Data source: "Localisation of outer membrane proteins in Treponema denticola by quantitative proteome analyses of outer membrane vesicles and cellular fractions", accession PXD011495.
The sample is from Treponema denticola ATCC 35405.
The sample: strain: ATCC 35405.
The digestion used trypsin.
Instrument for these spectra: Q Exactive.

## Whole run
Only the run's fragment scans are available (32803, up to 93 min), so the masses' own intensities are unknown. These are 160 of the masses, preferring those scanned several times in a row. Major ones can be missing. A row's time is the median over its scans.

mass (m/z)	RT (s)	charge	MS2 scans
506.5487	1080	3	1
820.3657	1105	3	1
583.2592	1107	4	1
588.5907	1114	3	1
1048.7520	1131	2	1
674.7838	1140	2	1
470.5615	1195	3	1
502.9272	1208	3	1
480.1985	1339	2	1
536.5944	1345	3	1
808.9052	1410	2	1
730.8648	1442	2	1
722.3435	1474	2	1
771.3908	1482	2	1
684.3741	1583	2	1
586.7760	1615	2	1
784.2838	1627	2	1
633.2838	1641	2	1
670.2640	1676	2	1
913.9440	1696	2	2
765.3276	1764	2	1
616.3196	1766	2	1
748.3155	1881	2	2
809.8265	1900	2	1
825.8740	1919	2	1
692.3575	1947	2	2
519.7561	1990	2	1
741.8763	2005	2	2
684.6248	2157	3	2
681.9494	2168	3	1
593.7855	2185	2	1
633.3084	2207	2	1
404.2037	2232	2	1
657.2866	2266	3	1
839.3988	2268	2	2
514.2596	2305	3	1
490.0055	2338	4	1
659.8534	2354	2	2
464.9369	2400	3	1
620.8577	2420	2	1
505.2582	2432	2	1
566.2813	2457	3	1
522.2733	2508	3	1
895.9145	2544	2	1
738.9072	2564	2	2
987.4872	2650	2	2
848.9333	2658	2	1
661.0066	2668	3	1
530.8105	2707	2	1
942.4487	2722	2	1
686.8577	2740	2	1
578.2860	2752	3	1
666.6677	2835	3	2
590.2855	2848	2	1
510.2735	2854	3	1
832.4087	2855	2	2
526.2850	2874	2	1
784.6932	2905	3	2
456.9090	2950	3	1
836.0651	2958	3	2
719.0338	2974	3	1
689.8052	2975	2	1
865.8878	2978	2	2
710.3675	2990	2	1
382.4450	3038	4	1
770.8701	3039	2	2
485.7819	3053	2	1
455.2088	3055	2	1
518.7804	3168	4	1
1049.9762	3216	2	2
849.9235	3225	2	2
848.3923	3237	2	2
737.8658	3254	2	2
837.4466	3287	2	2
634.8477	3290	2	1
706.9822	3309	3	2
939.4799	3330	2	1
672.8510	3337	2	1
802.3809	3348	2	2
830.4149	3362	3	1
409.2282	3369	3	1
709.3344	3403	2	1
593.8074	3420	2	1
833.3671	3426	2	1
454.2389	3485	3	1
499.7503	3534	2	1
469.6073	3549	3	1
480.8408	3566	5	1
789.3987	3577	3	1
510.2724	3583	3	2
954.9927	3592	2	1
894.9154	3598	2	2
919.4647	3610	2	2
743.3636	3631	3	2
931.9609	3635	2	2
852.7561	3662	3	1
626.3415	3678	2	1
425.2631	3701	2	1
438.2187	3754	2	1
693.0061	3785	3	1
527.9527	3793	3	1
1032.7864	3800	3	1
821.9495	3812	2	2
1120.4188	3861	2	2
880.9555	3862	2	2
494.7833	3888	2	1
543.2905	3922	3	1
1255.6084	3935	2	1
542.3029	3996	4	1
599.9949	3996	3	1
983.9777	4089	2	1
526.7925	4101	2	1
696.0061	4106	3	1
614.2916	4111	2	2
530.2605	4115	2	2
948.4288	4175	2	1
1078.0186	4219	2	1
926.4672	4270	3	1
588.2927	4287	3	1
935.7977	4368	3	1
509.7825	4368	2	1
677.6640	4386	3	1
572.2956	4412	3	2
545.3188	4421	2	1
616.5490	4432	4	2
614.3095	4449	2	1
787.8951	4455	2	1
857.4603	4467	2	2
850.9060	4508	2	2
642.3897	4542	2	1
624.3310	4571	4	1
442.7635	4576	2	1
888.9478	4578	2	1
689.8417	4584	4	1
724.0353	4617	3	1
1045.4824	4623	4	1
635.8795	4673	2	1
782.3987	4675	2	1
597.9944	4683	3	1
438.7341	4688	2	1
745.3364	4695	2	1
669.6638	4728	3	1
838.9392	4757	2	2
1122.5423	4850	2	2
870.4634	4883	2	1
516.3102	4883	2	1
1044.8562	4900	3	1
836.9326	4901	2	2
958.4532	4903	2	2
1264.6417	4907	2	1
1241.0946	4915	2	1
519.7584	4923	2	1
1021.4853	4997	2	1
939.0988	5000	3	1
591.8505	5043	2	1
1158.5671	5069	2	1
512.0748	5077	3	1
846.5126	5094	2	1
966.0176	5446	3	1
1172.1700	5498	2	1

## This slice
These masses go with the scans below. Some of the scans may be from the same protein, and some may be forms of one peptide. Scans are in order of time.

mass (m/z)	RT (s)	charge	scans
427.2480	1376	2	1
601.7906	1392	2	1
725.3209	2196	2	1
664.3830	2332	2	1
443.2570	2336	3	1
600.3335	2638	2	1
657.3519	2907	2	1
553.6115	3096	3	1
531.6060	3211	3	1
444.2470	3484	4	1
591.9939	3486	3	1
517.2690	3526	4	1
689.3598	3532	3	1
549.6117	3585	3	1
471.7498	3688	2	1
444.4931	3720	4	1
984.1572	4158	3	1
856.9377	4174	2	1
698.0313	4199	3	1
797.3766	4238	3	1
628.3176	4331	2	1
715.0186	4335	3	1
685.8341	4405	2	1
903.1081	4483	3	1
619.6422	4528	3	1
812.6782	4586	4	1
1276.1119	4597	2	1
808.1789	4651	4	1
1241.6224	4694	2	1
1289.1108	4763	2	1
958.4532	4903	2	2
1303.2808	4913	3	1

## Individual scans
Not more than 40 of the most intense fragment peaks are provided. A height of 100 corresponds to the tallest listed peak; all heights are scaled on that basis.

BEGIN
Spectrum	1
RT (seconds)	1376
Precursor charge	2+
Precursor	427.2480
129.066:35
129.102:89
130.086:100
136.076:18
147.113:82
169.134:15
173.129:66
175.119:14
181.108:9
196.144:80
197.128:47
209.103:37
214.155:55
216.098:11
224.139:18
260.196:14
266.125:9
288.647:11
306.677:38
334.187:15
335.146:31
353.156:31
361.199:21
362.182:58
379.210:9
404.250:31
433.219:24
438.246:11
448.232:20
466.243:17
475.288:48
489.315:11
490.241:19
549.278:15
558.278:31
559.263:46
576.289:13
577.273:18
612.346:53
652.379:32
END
Sequence: QIHAGSIK
Certainty: secure, 99%
Lower-ranked matches: none found
Protein: L-methionine gamma-lyase (megL, Q73KL7)
Explained peaks: 147.113 (y1), 260.196 (y2), 404.250 (y4), 475.288 (y5), 612.346 (y6), 306.677 (y6^2+), 379.210 (b3), 129.102 (y1-H2O), 130.086 (y1-NH3), 224.139 (b2-H2O), 361.199 (b3-H2O), 362.182 (b3-NH3), 433.219 (b4-NH3), 490.241 (b5-NH3), 576.289 (b6-H2O), 577.273 (b6-NH3), 288.647 (b6-H2O^2+), 214.155 (a2), 129.066 (AG internal), 181.108 (HA-CO internal), 209.103 (HA internal), 216.098 (AGS internal), 266.125 (HAG internal), 353.156 (HAGS internal)

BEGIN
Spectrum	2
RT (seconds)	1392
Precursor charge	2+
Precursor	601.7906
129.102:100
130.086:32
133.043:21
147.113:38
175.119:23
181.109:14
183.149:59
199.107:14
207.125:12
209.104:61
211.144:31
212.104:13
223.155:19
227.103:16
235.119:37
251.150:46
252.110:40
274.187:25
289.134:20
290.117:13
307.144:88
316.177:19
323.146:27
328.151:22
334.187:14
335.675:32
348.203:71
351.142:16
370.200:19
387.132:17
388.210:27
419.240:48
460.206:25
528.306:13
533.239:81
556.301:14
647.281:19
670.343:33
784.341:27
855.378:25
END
Sequence: [Delta:H(2)C(2)]-IAHAHNPEC[Carbamidomethyl]K
Certainty: probable, 90%
Lower-ranked matches: none found
Protein: L-methionine gamma-lyase (megL, Q73KL7)
Explained peaks: 147.113 (y1), 307.144 (y2), 533.239 (y4), 647.281 (y5), 784.341 (y6), 855.378 (y7), 211.144 (b2), 348.203 (b3), 419.240 (b4), 556.301 (b5), 670.343 (b6), 335.675 (b6^2+), 129.102 (y1-H2O), 130.086 (y1-NH3), 289.134 (y2-H2O), 290.117 (y2-NH3), 183.149 (a2), 528.306 (a5), 181.109 (AH-CO internal), 199.107 (PE-CO internal), 209.104 (AH internal), 212.104 (NP internal), 227.103 (PE internal), 252.110 (HN internal), 323.146 (AHN internal), 387.132 (PEC[Carbamidomethyl] internal), 460.206 (HAHN internal), 133.043 (immonium C(cam))

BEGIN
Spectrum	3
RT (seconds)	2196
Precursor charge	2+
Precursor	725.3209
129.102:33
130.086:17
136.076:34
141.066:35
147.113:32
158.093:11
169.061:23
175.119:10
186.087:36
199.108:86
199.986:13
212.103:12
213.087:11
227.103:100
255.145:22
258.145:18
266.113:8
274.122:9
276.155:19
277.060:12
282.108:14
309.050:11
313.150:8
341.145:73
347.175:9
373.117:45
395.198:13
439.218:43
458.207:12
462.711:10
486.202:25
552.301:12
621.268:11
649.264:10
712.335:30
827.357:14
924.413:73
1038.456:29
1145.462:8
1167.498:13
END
Sequence: ANPENPDC[Carbamidomethyl]IYEK
Certainty: secure, 99%
Lower-ranked matches: none found
Protein: Uncharacterized protein (TDE_2565, Q73K00)
Explained peaks: 147.113 (y1), 276.155 (y2), 439.218 (y3), 552.301 (y4), 712.335 (y5), 827.357 (y6), 924.413 (y7), 462.711 (y7^2+), 1038.456 (y8), 1167.498 (y9), 186.087 (b2), 129.102 (y1-H2O), 130.086 (y1-NH3), 258.145 (y2-H2O), 169.061 (b2-NH3), 266.113 (b3-NH3), 158.093 (a2), 255.145 (a3), 199.108 (PE-CO internal), 212.103 (NP internal), 213.087 (PD internal), 227.103 (PE internal), 274.122 (C[Carbamidomethyl]I internal), 341.145 (NPE internal), 373.117 (PDC[Carbamidomethyl] internal), 486.202 (PDC[Carbamidomethyl]I internal), 649.264 (PDC[Carbamidomethyl]IY internal), 136.076 (immonium Y)

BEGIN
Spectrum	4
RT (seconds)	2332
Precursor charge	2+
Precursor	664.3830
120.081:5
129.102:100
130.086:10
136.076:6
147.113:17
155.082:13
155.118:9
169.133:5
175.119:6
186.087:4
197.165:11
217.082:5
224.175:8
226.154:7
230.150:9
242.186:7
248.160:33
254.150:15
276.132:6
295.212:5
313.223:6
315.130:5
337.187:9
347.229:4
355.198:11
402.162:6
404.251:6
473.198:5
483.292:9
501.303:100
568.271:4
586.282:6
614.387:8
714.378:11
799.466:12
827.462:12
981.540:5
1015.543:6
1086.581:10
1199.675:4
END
Sequence: KLASEGQIPGVTK
Certainty: secure, 99%
Lower-ranked matches: none found
Protein: Small ribosomal subunit protein uS14 (rpsZ, Q73PL9)
Explained peaks: 147.113 (y1), 248.160 (y2), 347.229 (y3), 404.251 (y4), 501.303 (y5), 614.387 (y6), 799.466 (y8), 1015.543 (y10), 1086.581 (y11), 242.186 (b2), 313.223 (b3), 714.378 (b7), 827.462 (b8), 981.540 (b10), 129.102 (y1-H2O), 130.086 (y1-NH3), 230.150 (y2-H2O), 483.292 (y5-H2O), 224.175 (b2-H2O), 295.212 (b3-H2O), 155.082 (PG internal), 186.087 (GQ internal), 217.082 (SE internal), 254.150 (PGV internal), 315.130 (EGQ internal), 355.198 (PGVT internal), 402.162 (SEGQ internal)

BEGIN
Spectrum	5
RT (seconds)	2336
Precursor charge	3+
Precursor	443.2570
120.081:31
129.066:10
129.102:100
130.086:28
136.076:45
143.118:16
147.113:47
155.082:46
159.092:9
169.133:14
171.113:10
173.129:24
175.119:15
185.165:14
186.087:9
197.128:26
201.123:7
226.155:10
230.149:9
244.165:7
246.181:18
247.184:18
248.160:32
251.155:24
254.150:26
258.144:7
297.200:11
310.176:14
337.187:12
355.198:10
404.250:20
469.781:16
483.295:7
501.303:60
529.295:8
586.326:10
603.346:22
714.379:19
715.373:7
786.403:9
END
Same neutral mass as scan 4, at another charge and at about the same time. The peaks in common include that scan's b7, y1, y2, y4 and y5.
Sequence: KLASEGQIPGVTK
Certainty: secure, 99%
Lower-ranked matches: none found
Protein: Small ribosomal subunit protein uS14 (rpsZ, Q73PL9)
Explained peaks: 147.113 (y1), 248.160 (y2), 404.250 (y4), 501.303 (y5), 251.155 (y5^2+), 529.295 (b5), 714.379 (b7), 129.102 (y1-H2O), 130.086 (y1-NH3), 230.149 (y2-H2O), 483.295 (y5-H2O), 254.150 (PGV internal), 258.144 (GVT internal), 355.198 (PGVT internal)

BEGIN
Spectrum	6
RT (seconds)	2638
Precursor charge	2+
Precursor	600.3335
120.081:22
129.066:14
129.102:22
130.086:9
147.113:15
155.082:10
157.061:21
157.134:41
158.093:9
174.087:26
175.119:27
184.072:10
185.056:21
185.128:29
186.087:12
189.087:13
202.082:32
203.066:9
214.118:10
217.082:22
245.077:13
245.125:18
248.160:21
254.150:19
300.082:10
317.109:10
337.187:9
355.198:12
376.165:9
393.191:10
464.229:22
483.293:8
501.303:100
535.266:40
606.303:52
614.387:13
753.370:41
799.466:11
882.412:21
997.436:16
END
Relative to scan 5, this peptide measures about 128.10 Da lighter. Recurring here: that scan's y1, y2 and y5.
Sequence: LASEGQIPGVTK
Certainty: secure, 99%
Lower-ranked matches: none found
Protein: Small ribosomal subunit protein uS14 (rpsZ, Q73PL9)
Explained peaks: 147.113 (y1), 248.160 (y2), 501.303 (y5), 614.387 (y6), 799.466 (y8), 185.128 (b2), 129.102 (y1-H2O), 130.086 (y1-NH3), 483.293 (y5-H2O), 254.150 (b3-H2O), 157.134 (a2), 355.198 (PGVT internal)

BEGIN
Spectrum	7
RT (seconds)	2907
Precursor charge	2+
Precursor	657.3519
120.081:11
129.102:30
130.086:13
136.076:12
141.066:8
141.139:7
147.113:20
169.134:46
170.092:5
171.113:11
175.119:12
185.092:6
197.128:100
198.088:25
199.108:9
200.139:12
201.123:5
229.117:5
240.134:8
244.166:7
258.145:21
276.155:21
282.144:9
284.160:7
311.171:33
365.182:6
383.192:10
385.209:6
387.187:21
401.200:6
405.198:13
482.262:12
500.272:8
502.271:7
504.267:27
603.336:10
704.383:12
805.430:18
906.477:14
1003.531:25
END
Sequence: [Delta:H(2)C(2)]-LGNPTTTVVEEK
Certainty: probable, 85%
Lower-ranked matches: none found
Protein: L-methionine gamma-lyase (megL, Q73KL7)
Explained peaks: 147.113 (y1), 276.155 (y2), 405.198 (y3), 504.267 (y4), 603.336 (y5), 704.383 (y6), 805.430 (y7), 906.477 (y8), 1003.531 (y9), 502.271 (y9^2+), 197.128 (b2), 311.171 (b3), 129.102 (y1-H2O), 130.086 (y1-NH3), 258.145 (y2-H2O), 387.187 (y3-H2O), 169.134 (a2), 171.113 (PT-CO internal), 199.108 (PT internal), 201.123 (TV internal), 229.117 (VE internal), 500.272 (PTTTV internal)

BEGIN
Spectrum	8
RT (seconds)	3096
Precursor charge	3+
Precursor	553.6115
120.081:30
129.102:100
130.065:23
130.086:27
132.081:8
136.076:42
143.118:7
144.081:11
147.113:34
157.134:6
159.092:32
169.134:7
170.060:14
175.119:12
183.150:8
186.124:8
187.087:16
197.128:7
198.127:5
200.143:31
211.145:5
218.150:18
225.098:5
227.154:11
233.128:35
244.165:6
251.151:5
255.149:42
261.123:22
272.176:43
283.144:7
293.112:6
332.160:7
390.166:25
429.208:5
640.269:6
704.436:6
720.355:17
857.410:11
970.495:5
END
Sequence: WLPYEIHSNTAEAK
Certainty: probable, 90%
Lower-ranked matches: none found
Protein: Uncharacterized protein (TDE_2565, Q73K00)
Explained peaks: 147.113 (y1), 218.150 (y2), 720.355 (y7), 857.410 (y8), 429.208 (y8^2+), 970.495 (y9), 129.102 (y1-H2O), 130.086 (y1-NH3), 272.176 (a2), 390.166 (PYE internal), 136.076 (immonium Y), 159.092 (immonium W)

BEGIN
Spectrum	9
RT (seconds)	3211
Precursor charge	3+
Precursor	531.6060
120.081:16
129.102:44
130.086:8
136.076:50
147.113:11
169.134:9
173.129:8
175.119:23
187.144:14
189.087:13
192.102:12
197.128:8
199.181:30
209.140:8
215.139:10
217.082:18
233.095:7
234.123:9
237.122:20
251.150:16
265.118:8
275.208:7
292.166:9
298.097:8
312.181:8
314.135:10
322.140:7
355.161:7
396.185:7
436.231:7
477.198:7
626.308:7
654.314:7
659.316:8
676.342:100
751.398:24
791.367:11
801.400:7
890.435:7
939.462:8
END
Sequence: LLYTYGMPSEYKK
Certainty: probable, 90%
Lower-ranked matches: none found
Protein: Uncharacterized protein (TDE_2565, Q73K00)
Explained peaks: 147.113 (y1), 275.208 (y2), 751.398 (y6), 939.462 (b8), 129.102 (y1-H2O), 130.086 (y1-NH3), 199.181 (a2), 314.135 (PSE internal), 322.140 (TYG internal), 477.198 (PSEY internal), 136.076 (immonium Y)

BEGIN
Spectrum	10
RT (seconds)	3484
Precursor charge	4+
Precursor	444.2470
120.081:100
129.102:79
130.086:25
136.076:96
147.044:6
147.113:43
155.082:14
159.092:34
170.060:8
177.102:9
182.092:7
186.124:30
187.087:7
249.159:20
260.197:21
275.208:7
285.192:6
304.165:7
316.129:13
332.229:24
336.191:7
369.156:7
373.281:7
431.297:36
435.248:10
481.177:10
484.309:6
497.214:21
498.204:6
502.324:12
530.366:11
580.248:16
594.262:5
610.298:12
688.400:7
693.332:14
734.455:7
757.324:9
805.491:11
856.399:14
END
Sequence: YLNGHGDVIAGFVVGKK
Certainty: secure, 99%
Lower-ranked matches: none found
Protein: L-methionine gamma-lyase (megL, Q73KL7)
Explained peaks: 147.113 (y1), 275.208 (y2), 332.229 (y3), 431.297 (y4), 530.366 (y5), 734.455 (y7), 805.491 (y8), 757.324 (b7), 856.399 (b8), 129.102 (y1-H2O), 130.086 (y1-NH3), 249.159 (a2), 186.124 (GK internal), 285.192 (VGK internal), 304.165 (GFV internal), 120.081 (immonium F), 136.076 (immonium Y)

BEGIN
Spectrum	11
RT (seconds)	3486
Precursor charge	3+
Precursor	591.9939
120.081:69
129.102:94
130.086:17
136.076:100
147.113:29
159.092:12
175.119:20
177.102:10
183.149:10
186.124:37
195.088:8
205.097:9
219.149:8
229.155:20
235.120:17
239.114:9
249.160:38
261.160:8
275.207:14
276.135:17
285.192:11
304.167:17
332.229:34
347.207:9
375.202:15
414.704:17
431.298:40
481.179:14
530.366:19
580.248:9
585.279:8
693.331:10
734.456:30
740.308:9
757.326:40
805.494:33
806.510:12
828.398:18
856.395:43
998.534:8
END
The same neutral mass as scan 10, in a different charge state and at about the same time. Recurring here: scan 10's b8, y1, y2, y3, y4, y5, y7 and y8.
Sequence: YLNGHGDVIAGFVVGKK
Certainty: secure, 99%
Lower-ranked matches: none found
Protein: L-methionine gamma-lyase (megL, Q73KL7)
Explained peaks: 147.113 (y1), 275.207 (y2), 332.229 (y3), 431.298 (y4), 530.366 (y5), 734.456 (y7), 805.494 (y8), 585.279 (b5), 757.326 (b7), 856.395 (b8), 129.102 (y1-H2O), 130.086 (y1-NH3), 249.160 (a2), 828.398 (a8), 177.102 (GF-CO internal), 186.124 (GK internal), 195.088 (GH internal), 205.097 (GF internal), 276.135 (AGF internal), 285.192 (VGK internal), 304.167 (GFV internal), 375.202 (AGFV internal), 120.081 (immonium F), 136.076 (immonium Y)

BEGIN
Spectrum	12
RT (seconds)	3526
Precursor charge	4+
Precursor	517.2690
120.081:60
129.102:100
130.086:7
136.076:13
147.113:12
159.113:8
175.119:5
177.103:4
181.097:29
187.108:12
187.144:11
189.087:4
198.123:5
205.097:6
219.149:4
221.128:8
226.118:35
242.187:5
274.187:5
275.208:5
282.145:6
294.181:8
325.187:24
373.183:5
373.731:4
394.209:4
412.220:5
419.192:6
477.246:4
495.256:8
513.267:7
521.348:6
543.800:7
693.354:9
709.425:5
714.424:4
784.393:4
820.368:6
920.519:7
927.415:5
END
Sequence: FGVDVTFVDTRDPENVKK
Certainty: probable, 90%
Lower-ranked matches: none found
Protein: L-methionine gamma-lyase (megL, Q73KL7)
Explained peaks: 147.113 (y1), 275.208 (y2), 543.800 (y9^2+), 205.097 (b2), 419.192 (b4), 129.102 (y1-H2O), 130.086 (y1-NH3), 177.103 (a2), 373.183 (DTR internal), 120.081 (immonium F)

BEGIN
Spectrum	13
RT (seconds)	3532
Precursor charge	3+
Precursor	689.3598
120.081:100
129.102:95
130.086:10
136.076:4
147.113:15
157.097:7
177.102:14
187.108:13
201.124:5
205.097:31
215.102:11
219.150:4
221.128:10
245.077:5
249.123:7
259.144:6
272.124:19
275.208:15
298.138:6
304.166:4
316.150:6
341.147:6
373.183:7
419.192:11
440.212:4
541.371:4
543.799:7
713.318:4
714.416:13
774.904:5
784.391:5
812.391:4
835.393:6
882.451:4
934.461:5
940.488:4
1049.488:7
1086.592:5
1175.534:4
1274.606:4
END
The same neutral mass as scan 12, in a different charge state and at about the same time. The peaks in common include scan 12's b2, b4, y1, y2 and y9^2+.
Sequence: FGVDVTFVDTRDPENVKK
Certainty: probable, 90%
Lower-ranked matches: none found
Protein: L-methionine gamma-lyase (megL, Q73KL7)
Explained peaks: 147.113 (y1), 275.208 (y2), 714.416 (y6), 1086.592 (y9), 543.799 (y9^2+), 774.904 (y13^2+), 205.097 (b2), 304.166 (b3), 419.192 (b4), 129.102 (y1-H2O), 130.086 (y1-NH3), 177.102 (a2), 157.097 (GV internal), 187.108 (VD-CO internal), 201.124 (VT internal), 215.102 (VD internal), 221.128 (TF-CO internal), 249.123 (TF internal), 272.124 (GVD internal), 298.138 (DVT-H2O internal), 316.150 (DVT internal), 341.147 (PEN internal), 373.183 (DTR internal), 440.212 (PENV internal), 120.081 (immonium F)

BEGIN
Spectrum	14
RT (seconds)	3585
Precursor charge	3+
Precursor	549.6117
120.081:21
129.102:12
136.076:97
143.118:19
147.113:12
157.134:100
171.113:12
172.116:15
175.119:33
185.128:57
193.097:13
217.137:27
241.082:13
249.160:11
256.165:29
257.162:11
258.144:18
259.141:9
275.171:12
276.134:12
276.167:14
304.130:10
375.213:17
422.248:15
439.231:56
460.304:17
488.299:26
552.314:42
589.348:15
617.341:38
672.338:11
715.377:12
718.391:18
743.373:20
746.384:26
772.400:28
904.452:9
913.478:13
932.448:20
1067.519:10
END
Sequence: RFALEEEGYIYTR
Certainty: secure, 99%
Lower-ranked matches: none found
Protein: L-methionine gamma-lyase (megL, Q73KL7)
Explained peaks: 175.119 (y1), 276.167 (y2), 439.231 (y3), 552.314 (y4), 715.377 (y5), 772.400 (y6), 375.213 (b3), 488.299 (b4), 617.341 (b5), 746.384 (b6), 932.448 (b8), 259.141 (y2-NH3), 460.304 (a4), 589.348 (a5), 718.391 (a6), 904.452 (a8), 120.081 (immonium F), 136.076 (immonium Y)
Likely also present: AIAVASYFQK (2+, m/z 549.30): 147.113 (y1), 185.128 (b2), 256.165 (b3), 275.171 (y2), 672.338 (y5), 743.373 (y6), 913.478 (y8)

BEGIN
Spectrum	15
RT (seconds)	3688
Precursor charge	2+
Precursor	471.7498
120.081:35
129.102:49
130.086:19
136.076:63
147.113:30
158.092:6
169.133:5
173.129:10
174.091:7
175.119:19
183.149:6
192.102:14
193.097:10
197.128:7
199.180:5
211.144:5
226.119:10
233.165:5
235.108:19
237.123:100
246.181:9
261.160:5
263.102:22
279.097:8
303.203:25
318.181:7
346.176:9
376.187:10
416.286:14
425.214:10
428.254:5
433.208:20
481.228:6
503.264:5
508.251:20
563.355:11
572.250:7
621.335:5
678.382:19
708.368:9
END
Sequence: TYDFLGVK
Certainty: secure, 99%
Lower-ranked matches: none found
Protein: Uncharacterized protein (TDE_2565, Q73K00)
Explained peaks: 147.113 (y1), 246.181 (y2), 303.203 (y3), 416.286 (y4), 563.355 (y5), 678.382 (y6), 129.102 (y1-H2O), 130.086 (y1-NH3), 237.123 (a2), 233.165 (FL-CO internal), 235.108 (DF-CO internal), 261.160 (FL internal), 263.102 (DF internal), 279.097 (YD internal), 318.181 (FLG internal), 376.187 (DFL internal), 433.208 (DFLG internal), 120.081 (immonium F), 136.076 (immonium Y)

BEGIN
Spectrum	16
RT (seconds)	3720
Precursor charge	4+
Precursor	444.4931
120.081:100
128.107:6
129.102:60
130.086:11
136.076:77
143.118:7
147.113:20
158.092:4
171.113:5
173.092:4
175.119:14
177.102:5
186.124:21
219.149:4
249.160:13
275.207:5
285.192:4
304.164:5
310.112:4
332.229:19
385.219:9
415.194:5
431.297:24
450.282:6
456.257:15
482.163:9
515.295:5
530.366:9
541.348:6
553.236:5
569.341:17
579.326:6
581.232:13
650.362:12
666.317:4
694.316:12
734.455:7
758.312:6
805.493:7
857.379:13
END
Against scan 11, the neutral mass is about 0.98 Da heavier. Recurring here: scan 11's y1, y2, y3, y4, y5, y7 and y8. Moved by the same mass: scan 11's b7 to 758.312, b8 to 857.379.
Sequence: YLN[Deamidated]GHGDVIAGFVVGKK
Certainty: probable, 90%
Lower-ranked matches: none found
Protein: L-methionine gamma-lyase (megL, Q73KL7)
Explained peaks: 147.113 (y1), 275.207 (y2), 332.229 (y3), 431.297 (y4), 530.366 (y5), 734.455 (y7), 805.493 (y8), 758.312 (b7), 857.379 (b8), 129.102 (y1-H2O), 130.086 (y1-NH3), 249.160 (a2), 186.124 (GK internal), 285.192 (VGK internal), 304.164 (GFV internal), 310.112 (N[Deamidated]GH internal), 120.081 (immonium F), 136.076 (immonium Y)

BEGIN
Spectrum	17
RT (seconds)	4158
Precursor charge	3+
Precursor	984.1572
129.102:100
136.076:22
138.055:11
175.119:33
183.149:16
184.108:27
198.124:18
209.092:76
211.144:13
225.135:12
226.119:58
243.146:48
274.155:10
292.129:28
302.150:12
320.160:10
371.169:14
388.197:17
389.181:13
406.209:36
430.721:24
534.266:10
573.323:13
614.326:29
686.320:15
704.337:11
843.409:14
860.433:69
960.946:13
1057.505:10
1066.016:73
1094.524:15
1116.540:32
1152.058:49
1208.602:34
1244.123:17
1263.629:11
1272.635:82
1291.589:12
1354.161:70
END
Sequence: NKYGALATPIYQTSTFAFDSAEQGGRR with an M+1 precursor
Certainty: probable, 90%
Lower-ranked matches: none found
Protein: L-methionine gamma-lyase (megL, Q73KL7)
Explained peaks: 175.119 (y1), 573.323 (y5), 860.433 (y8), 430.721 (y8^2+), 960.946 (y17^2+), 1066.016 (y19^2+), 1116.540 (y20^2+), 1152.058 (y21^2+), 1208.602 (y22^2+), 1244.123 (y23^2+), 1272.635 (y24^2+), 1354.161 (y25^2+), 243.146 (b2), 406.209 (b3), 534.266 (b5), 843.409 (y8-NH3), 1057.505 (y19-NH3^2+), 1263.629 (y24-H2O^2+), 225.135 (b2-H2O), 226.119 (b2-NH3), 388.197 (b3-H2O), 389.181 (b3-NH3), 183.149 (PI-CO internal), 211.144 (PI internal), 292.129 (YQ internal), 302.150 (TFA-H2O internal), 320.160 (TFA internal), 136.076 (immonium Y)

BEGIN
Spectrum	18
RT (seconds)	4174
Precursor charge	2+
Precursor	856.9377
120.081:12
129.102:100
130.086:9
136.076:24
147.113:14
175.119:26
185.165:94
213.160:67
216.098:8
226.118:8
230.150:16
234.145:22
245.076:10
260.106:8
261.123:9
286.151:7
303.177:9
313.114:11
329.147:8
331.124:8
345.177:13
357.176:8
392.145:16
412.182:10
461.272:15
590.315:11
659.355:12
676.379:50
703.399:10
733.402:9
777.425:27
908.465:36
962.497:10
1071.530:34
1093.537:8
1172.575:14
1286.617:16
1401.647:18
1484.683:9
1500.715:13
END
Sequence: VIVDNTYMTPYLQR
Certainty: secure, 99%
Lower-ranked matches: none found
Protein: L-methionine gamma-lyase (megL, Q73KL7)
Explained peaks: 175.119 (y1), 303.177 (y2), 676.379 (y5), 777.425 (y6), 908.465 (y7), 1071.530 (y8), 1172.575 (y9), 1286.617 (y10), 1401.647 (y11), 1500.715 (y12), 213.160 (b2), 286.151 (y2-NH3), 659.355 (y5-NH3), 185.165 (a2), 216.098 (NT internal), 261.123 (PY internal), 313.114 (DNT-H2O internal), 329.147 (VDN internal), 331.124 (DNT internal), 136.076 (immonium Y)

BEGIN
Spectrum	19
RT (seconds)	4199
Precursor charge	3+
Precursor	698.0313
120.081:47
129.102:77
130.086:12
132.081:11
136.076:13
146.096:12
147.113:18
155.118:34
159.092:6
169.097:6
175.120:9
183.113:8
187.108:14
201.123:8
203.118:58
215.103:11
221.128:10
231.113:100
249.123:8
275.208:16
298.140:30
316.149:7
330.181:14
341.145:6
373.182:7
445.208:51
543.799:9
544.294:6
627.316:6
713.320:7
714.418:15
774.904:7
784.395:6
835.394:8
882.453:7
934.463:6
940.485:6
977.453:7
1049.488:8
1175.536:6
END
Sequence: [Delta:H(2)C(2)]-FGVDVTFVDTRDPENVKK
Certainty: uncertain, 40%
Lower-ranked matches: none found
Protein: L-methionine gamma-lyase (megL, Q73KL7), if the peptide is right
Explained peaks: 147.113 (y1), 275.208 (y2), 714.418 (y6), 543.799 (y9^2+), 774.904 (y13^2+), 231.113 (b2), 330.181 (b3), 445.208 (b4), 129.102 (y1-H2O), 130.086 (y1-NH3), 627.316 (b6-H2O), 146.096 (a1), 203.118 (a2), 183.113 (VT-H2O internal), 187.108 (VD-CO internal), 201.123 (VT internal), 215.103 (VD internal), 221.128 (TF-CO internal), 249.123 (TF internal), 298.140 (DVT-H2O internal), 316.149 (DVT internal), 341.145 (PEN internal), 373.182 (DTR internal), 120.081 (immonium F)

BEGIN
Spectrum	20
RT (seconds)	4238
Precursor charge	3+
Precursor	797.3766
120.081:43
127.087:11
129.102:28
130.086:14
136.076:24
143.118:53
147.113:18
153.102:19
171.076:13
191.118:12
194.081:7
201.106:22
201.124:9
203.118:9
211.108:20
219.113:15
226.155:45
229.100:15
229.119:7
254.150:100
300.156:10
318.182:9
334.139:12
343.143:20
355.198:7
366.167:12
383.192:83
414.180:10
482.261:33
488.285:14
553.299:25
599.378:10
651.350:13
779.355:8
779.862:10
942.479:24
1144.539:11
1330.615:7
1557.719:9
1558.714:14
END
Sequence: unassigned

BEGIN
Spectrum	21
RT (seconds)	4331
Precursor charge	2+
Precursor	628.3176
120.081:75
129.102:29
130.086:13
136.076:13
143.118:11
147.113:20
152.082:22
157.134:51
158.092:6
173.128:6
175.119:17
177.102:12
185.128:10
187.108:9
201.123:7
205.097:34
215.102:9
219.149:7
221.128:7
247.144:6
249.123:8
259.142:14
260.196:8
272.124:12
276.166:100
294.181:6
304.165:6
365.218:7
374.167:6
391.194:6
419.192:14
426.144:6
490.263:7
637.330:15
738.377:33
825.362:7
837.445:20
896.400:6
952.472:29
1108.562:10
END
Compared with scan 13, the neutral mass is about 810.44 Da lighter. Recurring here: that scan's b2, b3 and b4.
Sequence: FGVDVTFVDTR
Certainty: secure, 99%
Lower-ranked matches: none found
Protein: L-methionine gamma-lyase (megL, Q73KL7)
Explained peaks: 175.119 (y1), 276.166 (y2), 391.194 (y3), 490.263 (y4), 637.330 (y5), 738.377 (y6), 837.445 (y7), 952.472 (y8), 1108.562 (y10), 205.097 (b2), 304.165 (b3), 419.192 (b4), 158.092 (y1-NH3), 259.142 (y2-NH3), 374.167 (y3-NH3), 177.102 (a2), 173.128 (VT-CO internal), 187.108 (VD-CO internal), 201.123 (VT internal), 215.102 (VD internal), 219.149 (FV-CO internal), 221.128 (TF-CO internal), 247.144 (FV internal), 249.123 (TF internal), 272.124 (GVD internal), 120.081 (immonium F)

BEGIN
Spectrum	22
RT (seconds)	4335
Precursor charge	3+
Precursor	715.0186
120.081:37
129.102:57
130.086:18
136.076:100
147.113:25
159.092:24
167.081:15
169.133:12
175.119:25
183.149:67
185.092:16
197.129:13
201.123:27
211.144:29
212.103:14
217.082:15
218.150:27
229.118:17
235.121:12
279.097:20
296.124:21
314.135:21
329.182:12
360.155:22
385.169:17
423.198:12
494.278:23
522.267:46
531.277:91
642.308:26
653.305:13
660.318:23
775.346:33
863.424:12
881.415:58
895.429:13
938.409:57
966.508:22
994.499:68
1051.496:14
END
Sequence: VEGVHPFDLPIYDEPSEAK with an M+1 precursor
Certainty: secure, 98%
Lower-ranked matches: none found
Protein: Uncharacterized protein (TDE_2565, Q73K00)
Explained peaks: 147.113 (y1), 218.150 (y2), 531.277 (y5), 660.318 (y6), 775.346 (y7), 938.409 (y8), 1051.496 (y9), 229.118 (b2), 522.267 (b5), 881.415 (b8), 994.499 (b9), 129.102 (y1-H2O), 130.086 (y1-NH3), 329.182 (y3-H2O), 642.308 (y6-H2O), 201.123 (a2), 966.508 (a9), 167.081 (PS-H2O internal), 183.149 (LP-CO internal), 185.092 (PS internal), 211.144 (LP internal), 217.082 (SE internal), 235.121 (HP internal), 279.097 (YD internal), 296.124 (EPS-H2O internal), 314.135 (EPS internal), 360.155 (PFD internal), 385.169 (PSEA internal), 423.198 (EGVH internal), 120.081 (immonium F), 136.076 (immonium Y)

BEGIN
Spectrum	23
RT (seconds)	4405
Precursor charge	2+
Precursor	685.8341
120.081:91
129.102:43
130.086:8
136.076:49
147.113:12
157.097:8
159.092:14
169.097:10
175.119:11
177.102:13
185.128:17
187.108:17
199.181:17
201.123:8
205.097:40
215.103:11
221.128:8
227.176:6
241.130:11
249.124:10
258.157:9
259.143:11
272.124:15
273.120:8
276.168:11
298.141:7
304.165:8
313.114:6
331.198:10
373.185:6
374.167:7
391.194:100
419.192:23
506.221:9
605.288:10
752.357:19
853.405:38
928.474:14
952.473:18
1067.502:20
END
Against scan 21, the neutral mass is about 115.03 Da heavier. Shared peaks include that scan's b2, b3 and b4. Moved by the same mass: that scan's y2 to 391.194 (y3 here), y3 to 506.221 (y4 here), y4 to 605.288 (y5 here), y5 to 752.357 (y6 here), y6 to 853.405 (y7 here).
Sequence: FGVDVTFVDTRD
Certainty: secure, 99%
Lower-ranked matches: none found
Protein: L-methionine gamma-lyase (megL, Q73KL7)
Explained peaks: 391.194 (y3), 506.221 (y4), 605.288 (y5), 752.357 (y6), 853.405 (y7), 952.473 (y8), 1067.502 (y9), 205.097 (b2), 304.165 (b3), 419.192 (b4), 273.120 (y2-NH3), 373.185 (y3-H2O), 374.167 (y3-NH3), 177.102 (a2), 276.168 (a3), 129.102 (GV-CO internal), 157.097 (GV internal), 187.108 (VD-CO internal), 201.123 (VT internal), 215.103 (VD internal), 221.128 (TF-CO internal), 249.124 (TF internal), 258.157 (TR internal), 272.124 (GVD internal), 120.081 (immonium F)

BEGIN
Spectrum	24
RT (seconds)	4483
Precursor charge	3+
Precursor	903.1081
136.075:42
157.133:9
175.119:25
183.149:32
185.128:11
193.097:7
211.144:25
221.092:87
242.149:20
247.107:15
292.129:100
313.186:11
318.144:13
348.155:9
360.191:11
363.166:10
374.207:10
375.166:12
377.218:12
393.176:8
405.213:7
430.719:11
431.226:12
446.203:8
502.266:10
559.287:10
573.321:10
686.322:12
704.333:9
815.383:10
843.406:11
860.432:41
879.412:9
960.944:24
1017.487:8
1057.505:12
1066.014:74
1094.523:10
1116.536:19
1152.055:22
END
Sequence: YGALATPIYQTSTFAFDSAEQGGRR
Certainty: secure, 99%
Lower-ranked matches: none found
Protein: L-methionine gamma-lyase (megL, Q73KL7)
Explained peaks: 175.119 (y1), 573.321 (y5), 860.432 (y8), 430.719 (y8^2+), 815.383 (y15^2+), 879.412 (y16^2+), 960.944 (y17^2+), 1017.487 (y18^2+), 1066.014 (y19^2+), 1116.536 (y20^2+), 1152.055 (y21^2+), 221.092 (b2), 292.129 (b3), 405.213 (b4), 843.406 (y8-NH3), 1057.505 (y19-NH3^2+), 559.287 (b6-H2O), 193.097 (a2), 377.218 (a4), 157.133 (AL-CO internal), 183.149 (PI-CO internal), 185.128 (AL internal), 211.144 (PI internal), 242.149 (GAL internal), 313.186 (GALA internal), 374.207 (PIY internal), 375.166 (YQT-H2O internal), 393.176 (YQT internal), 502.266 (PIYQ internal), 136.075 (immonium Y)

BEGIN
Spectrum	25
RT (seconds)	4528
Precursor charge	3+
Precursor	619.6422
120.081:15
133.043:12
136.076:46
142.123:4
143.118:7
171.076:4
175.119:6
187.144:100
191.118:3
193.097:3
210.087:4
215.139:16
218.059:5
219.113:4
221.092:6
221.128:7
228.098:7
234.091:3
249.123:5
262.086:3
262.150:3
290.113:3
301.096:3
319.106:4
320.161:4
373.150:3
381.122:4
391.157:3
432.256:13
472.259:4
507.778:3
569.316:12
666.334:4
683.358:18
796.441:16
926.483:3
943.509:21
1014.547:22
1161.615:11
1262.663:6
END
Sequence: TLYGC[Carbamidomethyl]TFAFLNHGLSR
Certainty: secure, 99%
Lower-ranked matches: none found
Protein: L-methionine gamma-lyase (megL, Q73KL7)
Explained peaks: 175.119 (y1), 262.150 (y2), 432.256 (y4), 569.316 (y5), 683.358 (y6), 796.441 (y7), 943.509 (y8), 472.259 (y8^2+), 1014.547 (y9), 507.778 (y9^2+), 1161.615 (y10), 1262.663 (y11), 215.139 (b2), 666.334 (y6-NH3), 926.483 (y8-NH3), 187.144 (a2), 191.118 (FA-CO internal), 193.097 (YG-CO internal), 218.059 (GC[Carbamidomethyl] internal), 219.113 (FA internal), 221.092 (YG internal), 221.128 (TF-CO internal), 234.091 (C[Carbamidomethyl]T-CO internal), 249.123 (TF internal), 262.086 (C[Carbamidomethyl]T internal), 301.096 (GC[Carbamidomethyl]T-H2O internal), 319.106 (GC[Carbamidomethyl]T internal), 320.161 (TFA internal), 381.122 (YGC[Carbamidomethyl] internal), 120.081 (immonium F), 133.043 (immonium C(cam)), 136.076 (immonium Y)

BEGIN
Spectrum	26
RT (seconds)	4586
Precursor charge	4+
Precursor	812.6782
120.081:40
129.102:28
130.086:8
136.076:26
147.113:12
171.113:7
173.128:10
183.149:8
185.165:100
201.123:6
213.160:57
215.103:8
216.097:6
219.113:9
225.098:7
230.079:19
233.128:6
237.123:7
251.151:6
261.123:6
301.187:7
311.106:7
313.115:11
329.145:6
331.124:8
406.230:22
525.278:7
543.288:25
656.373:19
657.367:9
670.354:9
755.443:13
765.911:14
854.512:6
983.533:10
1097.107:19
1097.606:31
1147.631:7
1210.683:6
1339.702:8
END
Sequence: VIVDNTYM[Oxidation]TPYLQRPLDLGADVVLHSATK with an M+2 precursor
Certainty: probable, 85%
Lower-ranked matches: none found
Protein: L-methionine gamma-lyase (megL, Q73KL7)
Explained peaks: 147.113 (y1), 406.230 (y4), 543.288 (y5), 656.373 (y6), 755.443 (y7), 854.512 (y8), 1097.606 (y11), 1210.683 (y12), 1097.107 (y20^2+), 1147.631 (y21^2+), 213.160 (b2), 129.102 (y1-H2O), 130.086 (y1-NH3), 301.187 (y3-H2O), 525.278 (y5-H2O), 185.165 (a2), 171.113 (LG internal), 215.103 (VD internal), 216.097 (NT internal), 225.098 (HS internal), 230.079 (DN internal), 233.128 (PY-CO internal), 251.151 (LH internal), 261.123 (PY internal), 311.106 (YM[Oxidation] internal), 313.115 (DNT-H2O internal), 329.145 (VDN internal), 331.124 (DNT internal), 136.076 (immonium Y)

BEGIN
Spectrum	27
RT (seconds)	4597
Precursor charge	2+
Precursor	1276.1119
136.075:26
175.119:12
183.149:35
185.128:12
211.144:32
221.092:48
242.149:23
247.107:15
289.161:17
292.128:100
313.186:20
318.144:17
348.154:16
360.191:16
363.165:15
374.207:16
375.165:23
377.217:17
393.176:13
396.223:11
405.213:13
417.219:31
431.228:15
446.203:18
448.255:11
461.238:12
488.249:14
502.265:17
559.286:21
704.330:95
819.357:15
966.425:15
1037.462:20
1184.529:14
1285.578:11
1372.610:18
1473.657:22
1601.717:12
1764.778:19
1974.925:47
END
Relative to scan 24, the neutral mass is about 156.09 Da lighter. Recurring here: that scan's b2, b3, b4 and y1. Moved by the same mass: that scan's y5 to 417.219 (y4 here), y8 to 704.330 (y7 here).
Sequence: YGALATPIYQTSTFAFDSAEQGGR
Certainty: secure, 98%
Lower-ranked matches: none found
Protein: L-methionine gamma-lyase (megL, Q73KL7)
Explained peaks: 175.119 (y1), 289.161 (y3), 417.219 (y4), 704.330 (y7), 819.357 (y8), 966.425 (y9), 1037.462 (y10), 1184.529 (y11), 1285.578 (y12), 1372.610 (y13), 1473.657 (y14), 1601.717 (y15), 1764.778 (y16), 1974.925 (y18), 221.092 (b2), 292.128 (b3), 405.213 (b4), 559.286 (b6-H2O), 377.217 (a4), 183.149 (PI-CO internal), 185.128 (AL internal), 211.144 (PI internal), 242.149 (GAL internal), 313.186 (GALA internal), 374.207 (PIY internal), 375.165 (YQT-H2O internal), 393.176 (YQT internal), 502.265 (PIYQ internal), 136.075 (immonium Y)

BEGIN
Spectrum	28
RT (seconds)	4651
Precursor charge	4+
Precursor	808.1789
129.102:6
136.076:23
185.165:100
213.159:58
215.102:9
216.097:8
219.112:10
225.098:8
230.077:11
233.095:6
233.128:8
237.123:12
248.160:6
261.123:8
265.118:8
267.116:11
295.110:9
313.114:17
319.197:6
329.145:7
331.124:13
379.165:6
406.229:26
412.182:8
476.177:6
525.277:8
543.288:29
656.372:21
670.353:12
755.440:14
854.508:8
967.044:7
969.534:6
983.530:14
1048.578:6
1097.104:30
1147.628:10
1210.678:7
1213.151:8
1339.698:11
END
Sequence: VIVDNTYMTPYLQRPLDLGADVVLHSATK
Certainty: secure, 99%
Lower-ranked matches: none found
Protein: L-methionine gamma-lyase (megL, Q73KL7)
Explained peaks: 248.160 (y2), 319.197 (y3), 406.229 (y4), 543.288 (y5), 656.372 (y6), 755.440 (y7), 854.508 (y8), 969.534 (y9), 1210.678 (y12), 967.044 (y18^2+), 1048.578 (y19^2+), 1097.104 (y20^2+), 1147.628 (y21^2+), 1213.151 (y22^2+), 213.159 (b2), 129.102 (y1-H2O), 525.277 (y5-H2O), 185.165 (a2), 215.102 (VD internal), 216.097 (NT internal), 225.098 (HS internal), 230.077 (DN internal), 233.095 (MT internal), 233.128 (PY-CO internal), 237.123 (TY-CO internal), 261.123 (PY internal), 265.118 (TY internal), 267.116 (YM-CO internal), 295.110 (YM internal), 313.114 (DNT-H2O internal), 329.145 (VDN internal), 331.124 (DNT internal), 136.076 (immonium Y)

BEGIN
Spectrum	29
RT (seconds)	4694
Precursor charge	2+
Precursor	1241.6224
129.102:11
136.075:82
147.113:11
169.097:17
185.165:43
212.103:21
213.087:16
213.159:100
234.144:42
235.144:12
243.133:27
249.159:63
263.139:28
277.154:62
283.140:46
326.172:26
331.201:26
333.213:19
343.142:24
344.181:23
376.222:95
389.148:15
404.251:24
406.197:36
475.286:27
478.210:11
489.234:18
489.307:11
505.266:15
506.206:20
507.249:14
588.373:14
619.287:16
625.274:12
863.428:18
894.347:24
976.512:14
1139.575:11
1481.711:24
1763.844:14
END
Sequence: IVYLETPANPNMYLC[Carbamidomethyl]DIAAVSK
Certainty: secure, 99%
Lower-ranked matches: none found
Protein: L-methionine gamma-lyase (megL, Q73KL7)
Explained peaks: 147.113 (y1), 234.144 (y2), 333.213 (y3), 404.251 (y4), 475.286 (y5), 588.373 (y6), 863.428 (y8), 976.512 (y9), 1139.575 (y10), 1481.711 (y13), 1763.844 (y16), 213.159 (b2), 376.222 (b3), 489.307 (b4), 129.102 (y1-H2O), 185.165 (a2), 169.097 (PA internal), 212.103 (NP internal), 235.144 (VY-CO internal), 243.133 (LE internal), 249.159 (YL-CO internal), 263.139 (VY internal), 277.154 (YL internal), 283.140 (PAN internal), 326.172 (LET-H2O internal), 343.142 (PNM internal), 344.181 (LET internal), 389.148 (LC[Carbamidomethyl]D internal), 406.197 (YLE internal), 505.266 (VYLE internal), 506.206 (PNMY internal), 619.287 (PNMYL internal), 625.274 (PANPNM internal), 136.075 (immonium Y)

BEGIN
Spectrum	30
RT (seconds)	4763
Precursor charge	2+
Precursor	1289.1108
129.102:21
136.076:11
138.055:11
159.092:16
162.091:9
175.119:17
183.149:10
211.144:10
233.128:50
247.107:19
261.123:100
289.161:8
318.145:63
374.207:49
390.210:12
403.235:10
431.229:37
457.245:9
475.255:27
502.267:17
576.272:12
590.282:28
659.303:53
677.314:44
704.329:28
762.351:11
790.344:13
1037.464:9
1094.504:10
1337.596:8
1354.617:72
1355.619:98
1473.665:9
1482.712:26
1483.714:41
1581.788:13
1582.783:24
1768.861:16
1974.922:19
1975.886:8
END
Sequence: [Delta:H(2)C(2)]-YGALATPIYQTSTFAFDSAEQGGR
Certainty: uncertain, 40%
Lower-ranked matches: none found
Protein: L-methionine gamma-lyase (megL, Q73KL7), if the peptide is right
Explained peaks: 175.119 (y1), 289.161 (y3), 704.329 (y7), 1037.464 (y10), 1473.665 (y14), 1974.922 (y18), 247.107 (b2), 318.145 (b3), 431.229 (b4), 502.267 (b5), 162.091 (a1), 403.235 (a4), 374.207 (PIY internal), 475.255 (TPIY internal), 136.076 (immonium Y)

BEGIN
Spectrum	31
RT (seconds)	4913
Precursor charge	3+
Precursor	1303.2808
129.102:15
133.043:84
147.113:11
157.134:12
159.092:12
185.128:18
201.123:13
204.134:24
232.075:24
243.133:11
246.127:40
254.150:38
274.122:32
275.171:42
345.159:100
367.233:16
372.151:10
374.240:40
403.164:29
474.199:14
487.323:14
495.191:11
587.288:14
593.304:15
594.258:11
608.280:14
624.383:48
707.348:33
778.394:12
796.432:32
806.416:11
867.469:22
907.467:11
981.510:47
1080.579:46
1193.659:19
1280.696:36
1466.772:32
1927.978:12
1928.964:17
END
Sequence: LAC[Carbamidomethyl]LENGEAC[Carbamidomethyl]MSASSGIGAVTSC[Carbamidomethyl]IWSIVNAGDHIVAGK with an M+2 precursor
Certainty: uncertain, 50%
Lower-ranked matches: LAC[Carbamidomethyl]LEN[Deamidated]GEAC[Carbamidomethyl]MSASSGIGAVTSC[Carbamidomethyl]IWSIVNAGDHIVAGK with an M+1 precursor, uncertain, 40%
A deamidated peptide is hard to tell from a heavier isotope of the unmodified one.
Protein: L-methionine gamma-lyase (megL, Q73KL7)
Explained peaks, assuming the first: 147.113 (y1), 204.134 (y2), 275.171 (y3), 374.240 (y4), 487.323 (y5), 624.383 (y6), 796.432 (y8), 867.469 (y9), 981.510 (y10), 1080.579 (y11), 1193.659 (y12), 1280.696 (y13), 1466.772 (y14), 1927.978 (y18), 185.128 (b2), 345.159 (b3), 587.288 (b5), 129.102 (y1-H2O), 157.134 (a2), 201.123 (VT internal), 232.075 (AC[Carbamidomethyl] internal), 243.133 (LE internal), 246.127 (C[Carbamidomethyl]L-CO internal), 274.122 (C[Carbamidomethyl]L internal), 372.151 (NGEA internal), 403.164 (C[Carbamidomethyl]LE internal), 474.199 (AC[Carbamidomethyl]LE internal), 133.043 (immonium C(cam)), 159.092 (immonium W)

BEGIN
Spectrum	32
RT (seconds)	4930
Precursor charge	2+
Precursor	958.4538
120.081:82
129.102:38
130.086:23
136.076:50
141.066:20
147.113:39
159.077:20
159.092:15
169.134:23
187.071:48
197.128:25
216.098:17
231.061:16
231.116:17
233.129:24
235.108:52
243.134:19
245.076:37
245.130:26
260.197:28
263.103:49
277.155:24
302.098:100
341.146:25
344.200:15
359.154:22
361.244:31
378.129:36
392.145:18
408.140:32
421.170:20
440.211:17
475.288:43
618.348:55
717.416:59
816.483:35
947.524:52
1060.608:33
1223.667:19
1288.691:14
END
Sequence: no peptide assigned

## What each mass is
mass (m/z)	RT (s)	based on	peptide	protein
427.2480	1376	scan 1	QIHAGSIK	megL
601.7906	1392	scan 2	[Delta:H(2)C(2)]-IAHAHNPEC[Carbamidomethyl]K	megL
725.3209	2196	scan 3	ANPENPDC[Carbamidomethyl]IYEK	Uncharacterized protein (Q73K00)
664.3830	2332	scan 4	KLASEGQIPGVTK	rpsZ
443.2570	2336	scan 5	KLASEGQIPGVTK	rpsZ
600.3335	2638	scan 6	LASEGQIPGVTK	rpsZ
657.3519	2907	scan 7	[Delta:H(2)C(2)]-LGNPTTTVVEEK	megL
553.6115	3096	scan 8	WLPYEIHSNTAEAK	Uncharacterized protein (Q73K00)
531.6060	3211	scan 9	LLYTYGMPSEYKK	Uncharacterized protein (Q73K00)
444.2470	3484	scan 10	YLNGHGDVIAGFVVGKK	megL
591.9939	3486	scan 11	YLNGHGDVIAGFVVGKK	megL
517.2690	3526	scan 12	FGVDVTFVDTRDPENVKK	megL
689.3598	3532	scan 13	FGVDVTFVDTRDPENVKK	megL
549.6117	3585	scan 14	RFALEEEGYIYTR	megL
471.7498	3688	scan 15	TYDFLGVK	Uncharacterized protein (Q73K00)
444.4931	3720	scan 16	YLN[Deamidated]GHGDVIAGFVVGKK	megL
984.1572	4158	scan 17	NKYGALATPIYQTSTFAFDSAEQGGRR with an M+1 precursor	megL
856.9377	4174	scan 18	VIVDNTYMTPYLQR	megL
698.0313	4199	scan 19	[Delta:H(2)C(2)]-FGVDVTFVDTRDPENVKK (only a guess)	megL, if the peptide is right
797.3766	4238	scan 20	unknown	-
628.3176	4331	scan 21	FGVDVTFVDTR	megL
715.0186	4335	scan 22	VEGVHPFDLPIYDEPSEAK with an M+1 precursor	Uncharacterized protein (Q73K00)
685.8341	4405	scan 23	FGVDVTFVDTRD	megL
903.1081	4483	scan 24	YGALATPIYQTSTFAFDSAEQGGRR	megL
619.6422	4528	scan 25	TLYGC[Carbamidomethyl]TFAFLNHGLSR	megL
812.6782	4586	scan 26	VIVDNTYM[Oxidation]TPYLQRPLDLGADVVLHSATK with an M+2 precursor	megL
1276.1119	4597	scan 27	YGALATPIYQTSTFAFDSAEQGGR	megL
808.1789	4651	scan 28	VIVDNTYMTPYLQRPLDLGADVVLHSATK	megL
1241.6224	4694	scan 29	IVYLETPANPNMYLC[Carbamidomethyl]DIAAVSK	megL
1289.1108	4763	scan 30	[Delta:H(2)C(2)]-YGALATPIYQTSTFAFDSAEQGGR (only a guess)	megL, if the peptide is right
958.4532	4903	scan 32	unknown	-
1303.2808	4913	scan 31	LAC[Carbamidomethyl]LENGEAC[Carbamidomethyl]MSASSGIGAVTSC[Carbamidomethyl]IWSIVNAGDHIVAGK with an M+2 precursor (uncertain)	megL

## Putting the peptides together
- Scans 1, 2, 7, 10, 11, 12, 13, 14, 16, 17, 18, 21, 23, 24, 25, 26, 27, 28, 29 and 31: 16 peptides of L-methionine gamma-lyase (megL, Q73KL7). These scans cover residues 15-145 and 153-230 of its 401 residues. Scans 19 and 30 may belong here too.
- Scans 3, 8, 9, 15 and 22: 5 peptides of Uncharacterized protein (TDE_2565, Q73K00). These scans cover residues 34-45, 123-141, 178-190, 201-214 and 231-238 of its 293 residues.
- Scans 4, 5 and 6: 2 peptides of Small ribosomal subunit protein uS14 (rpsZ, Q73PL9). These scans cover residues 46-58 of its 61 residues.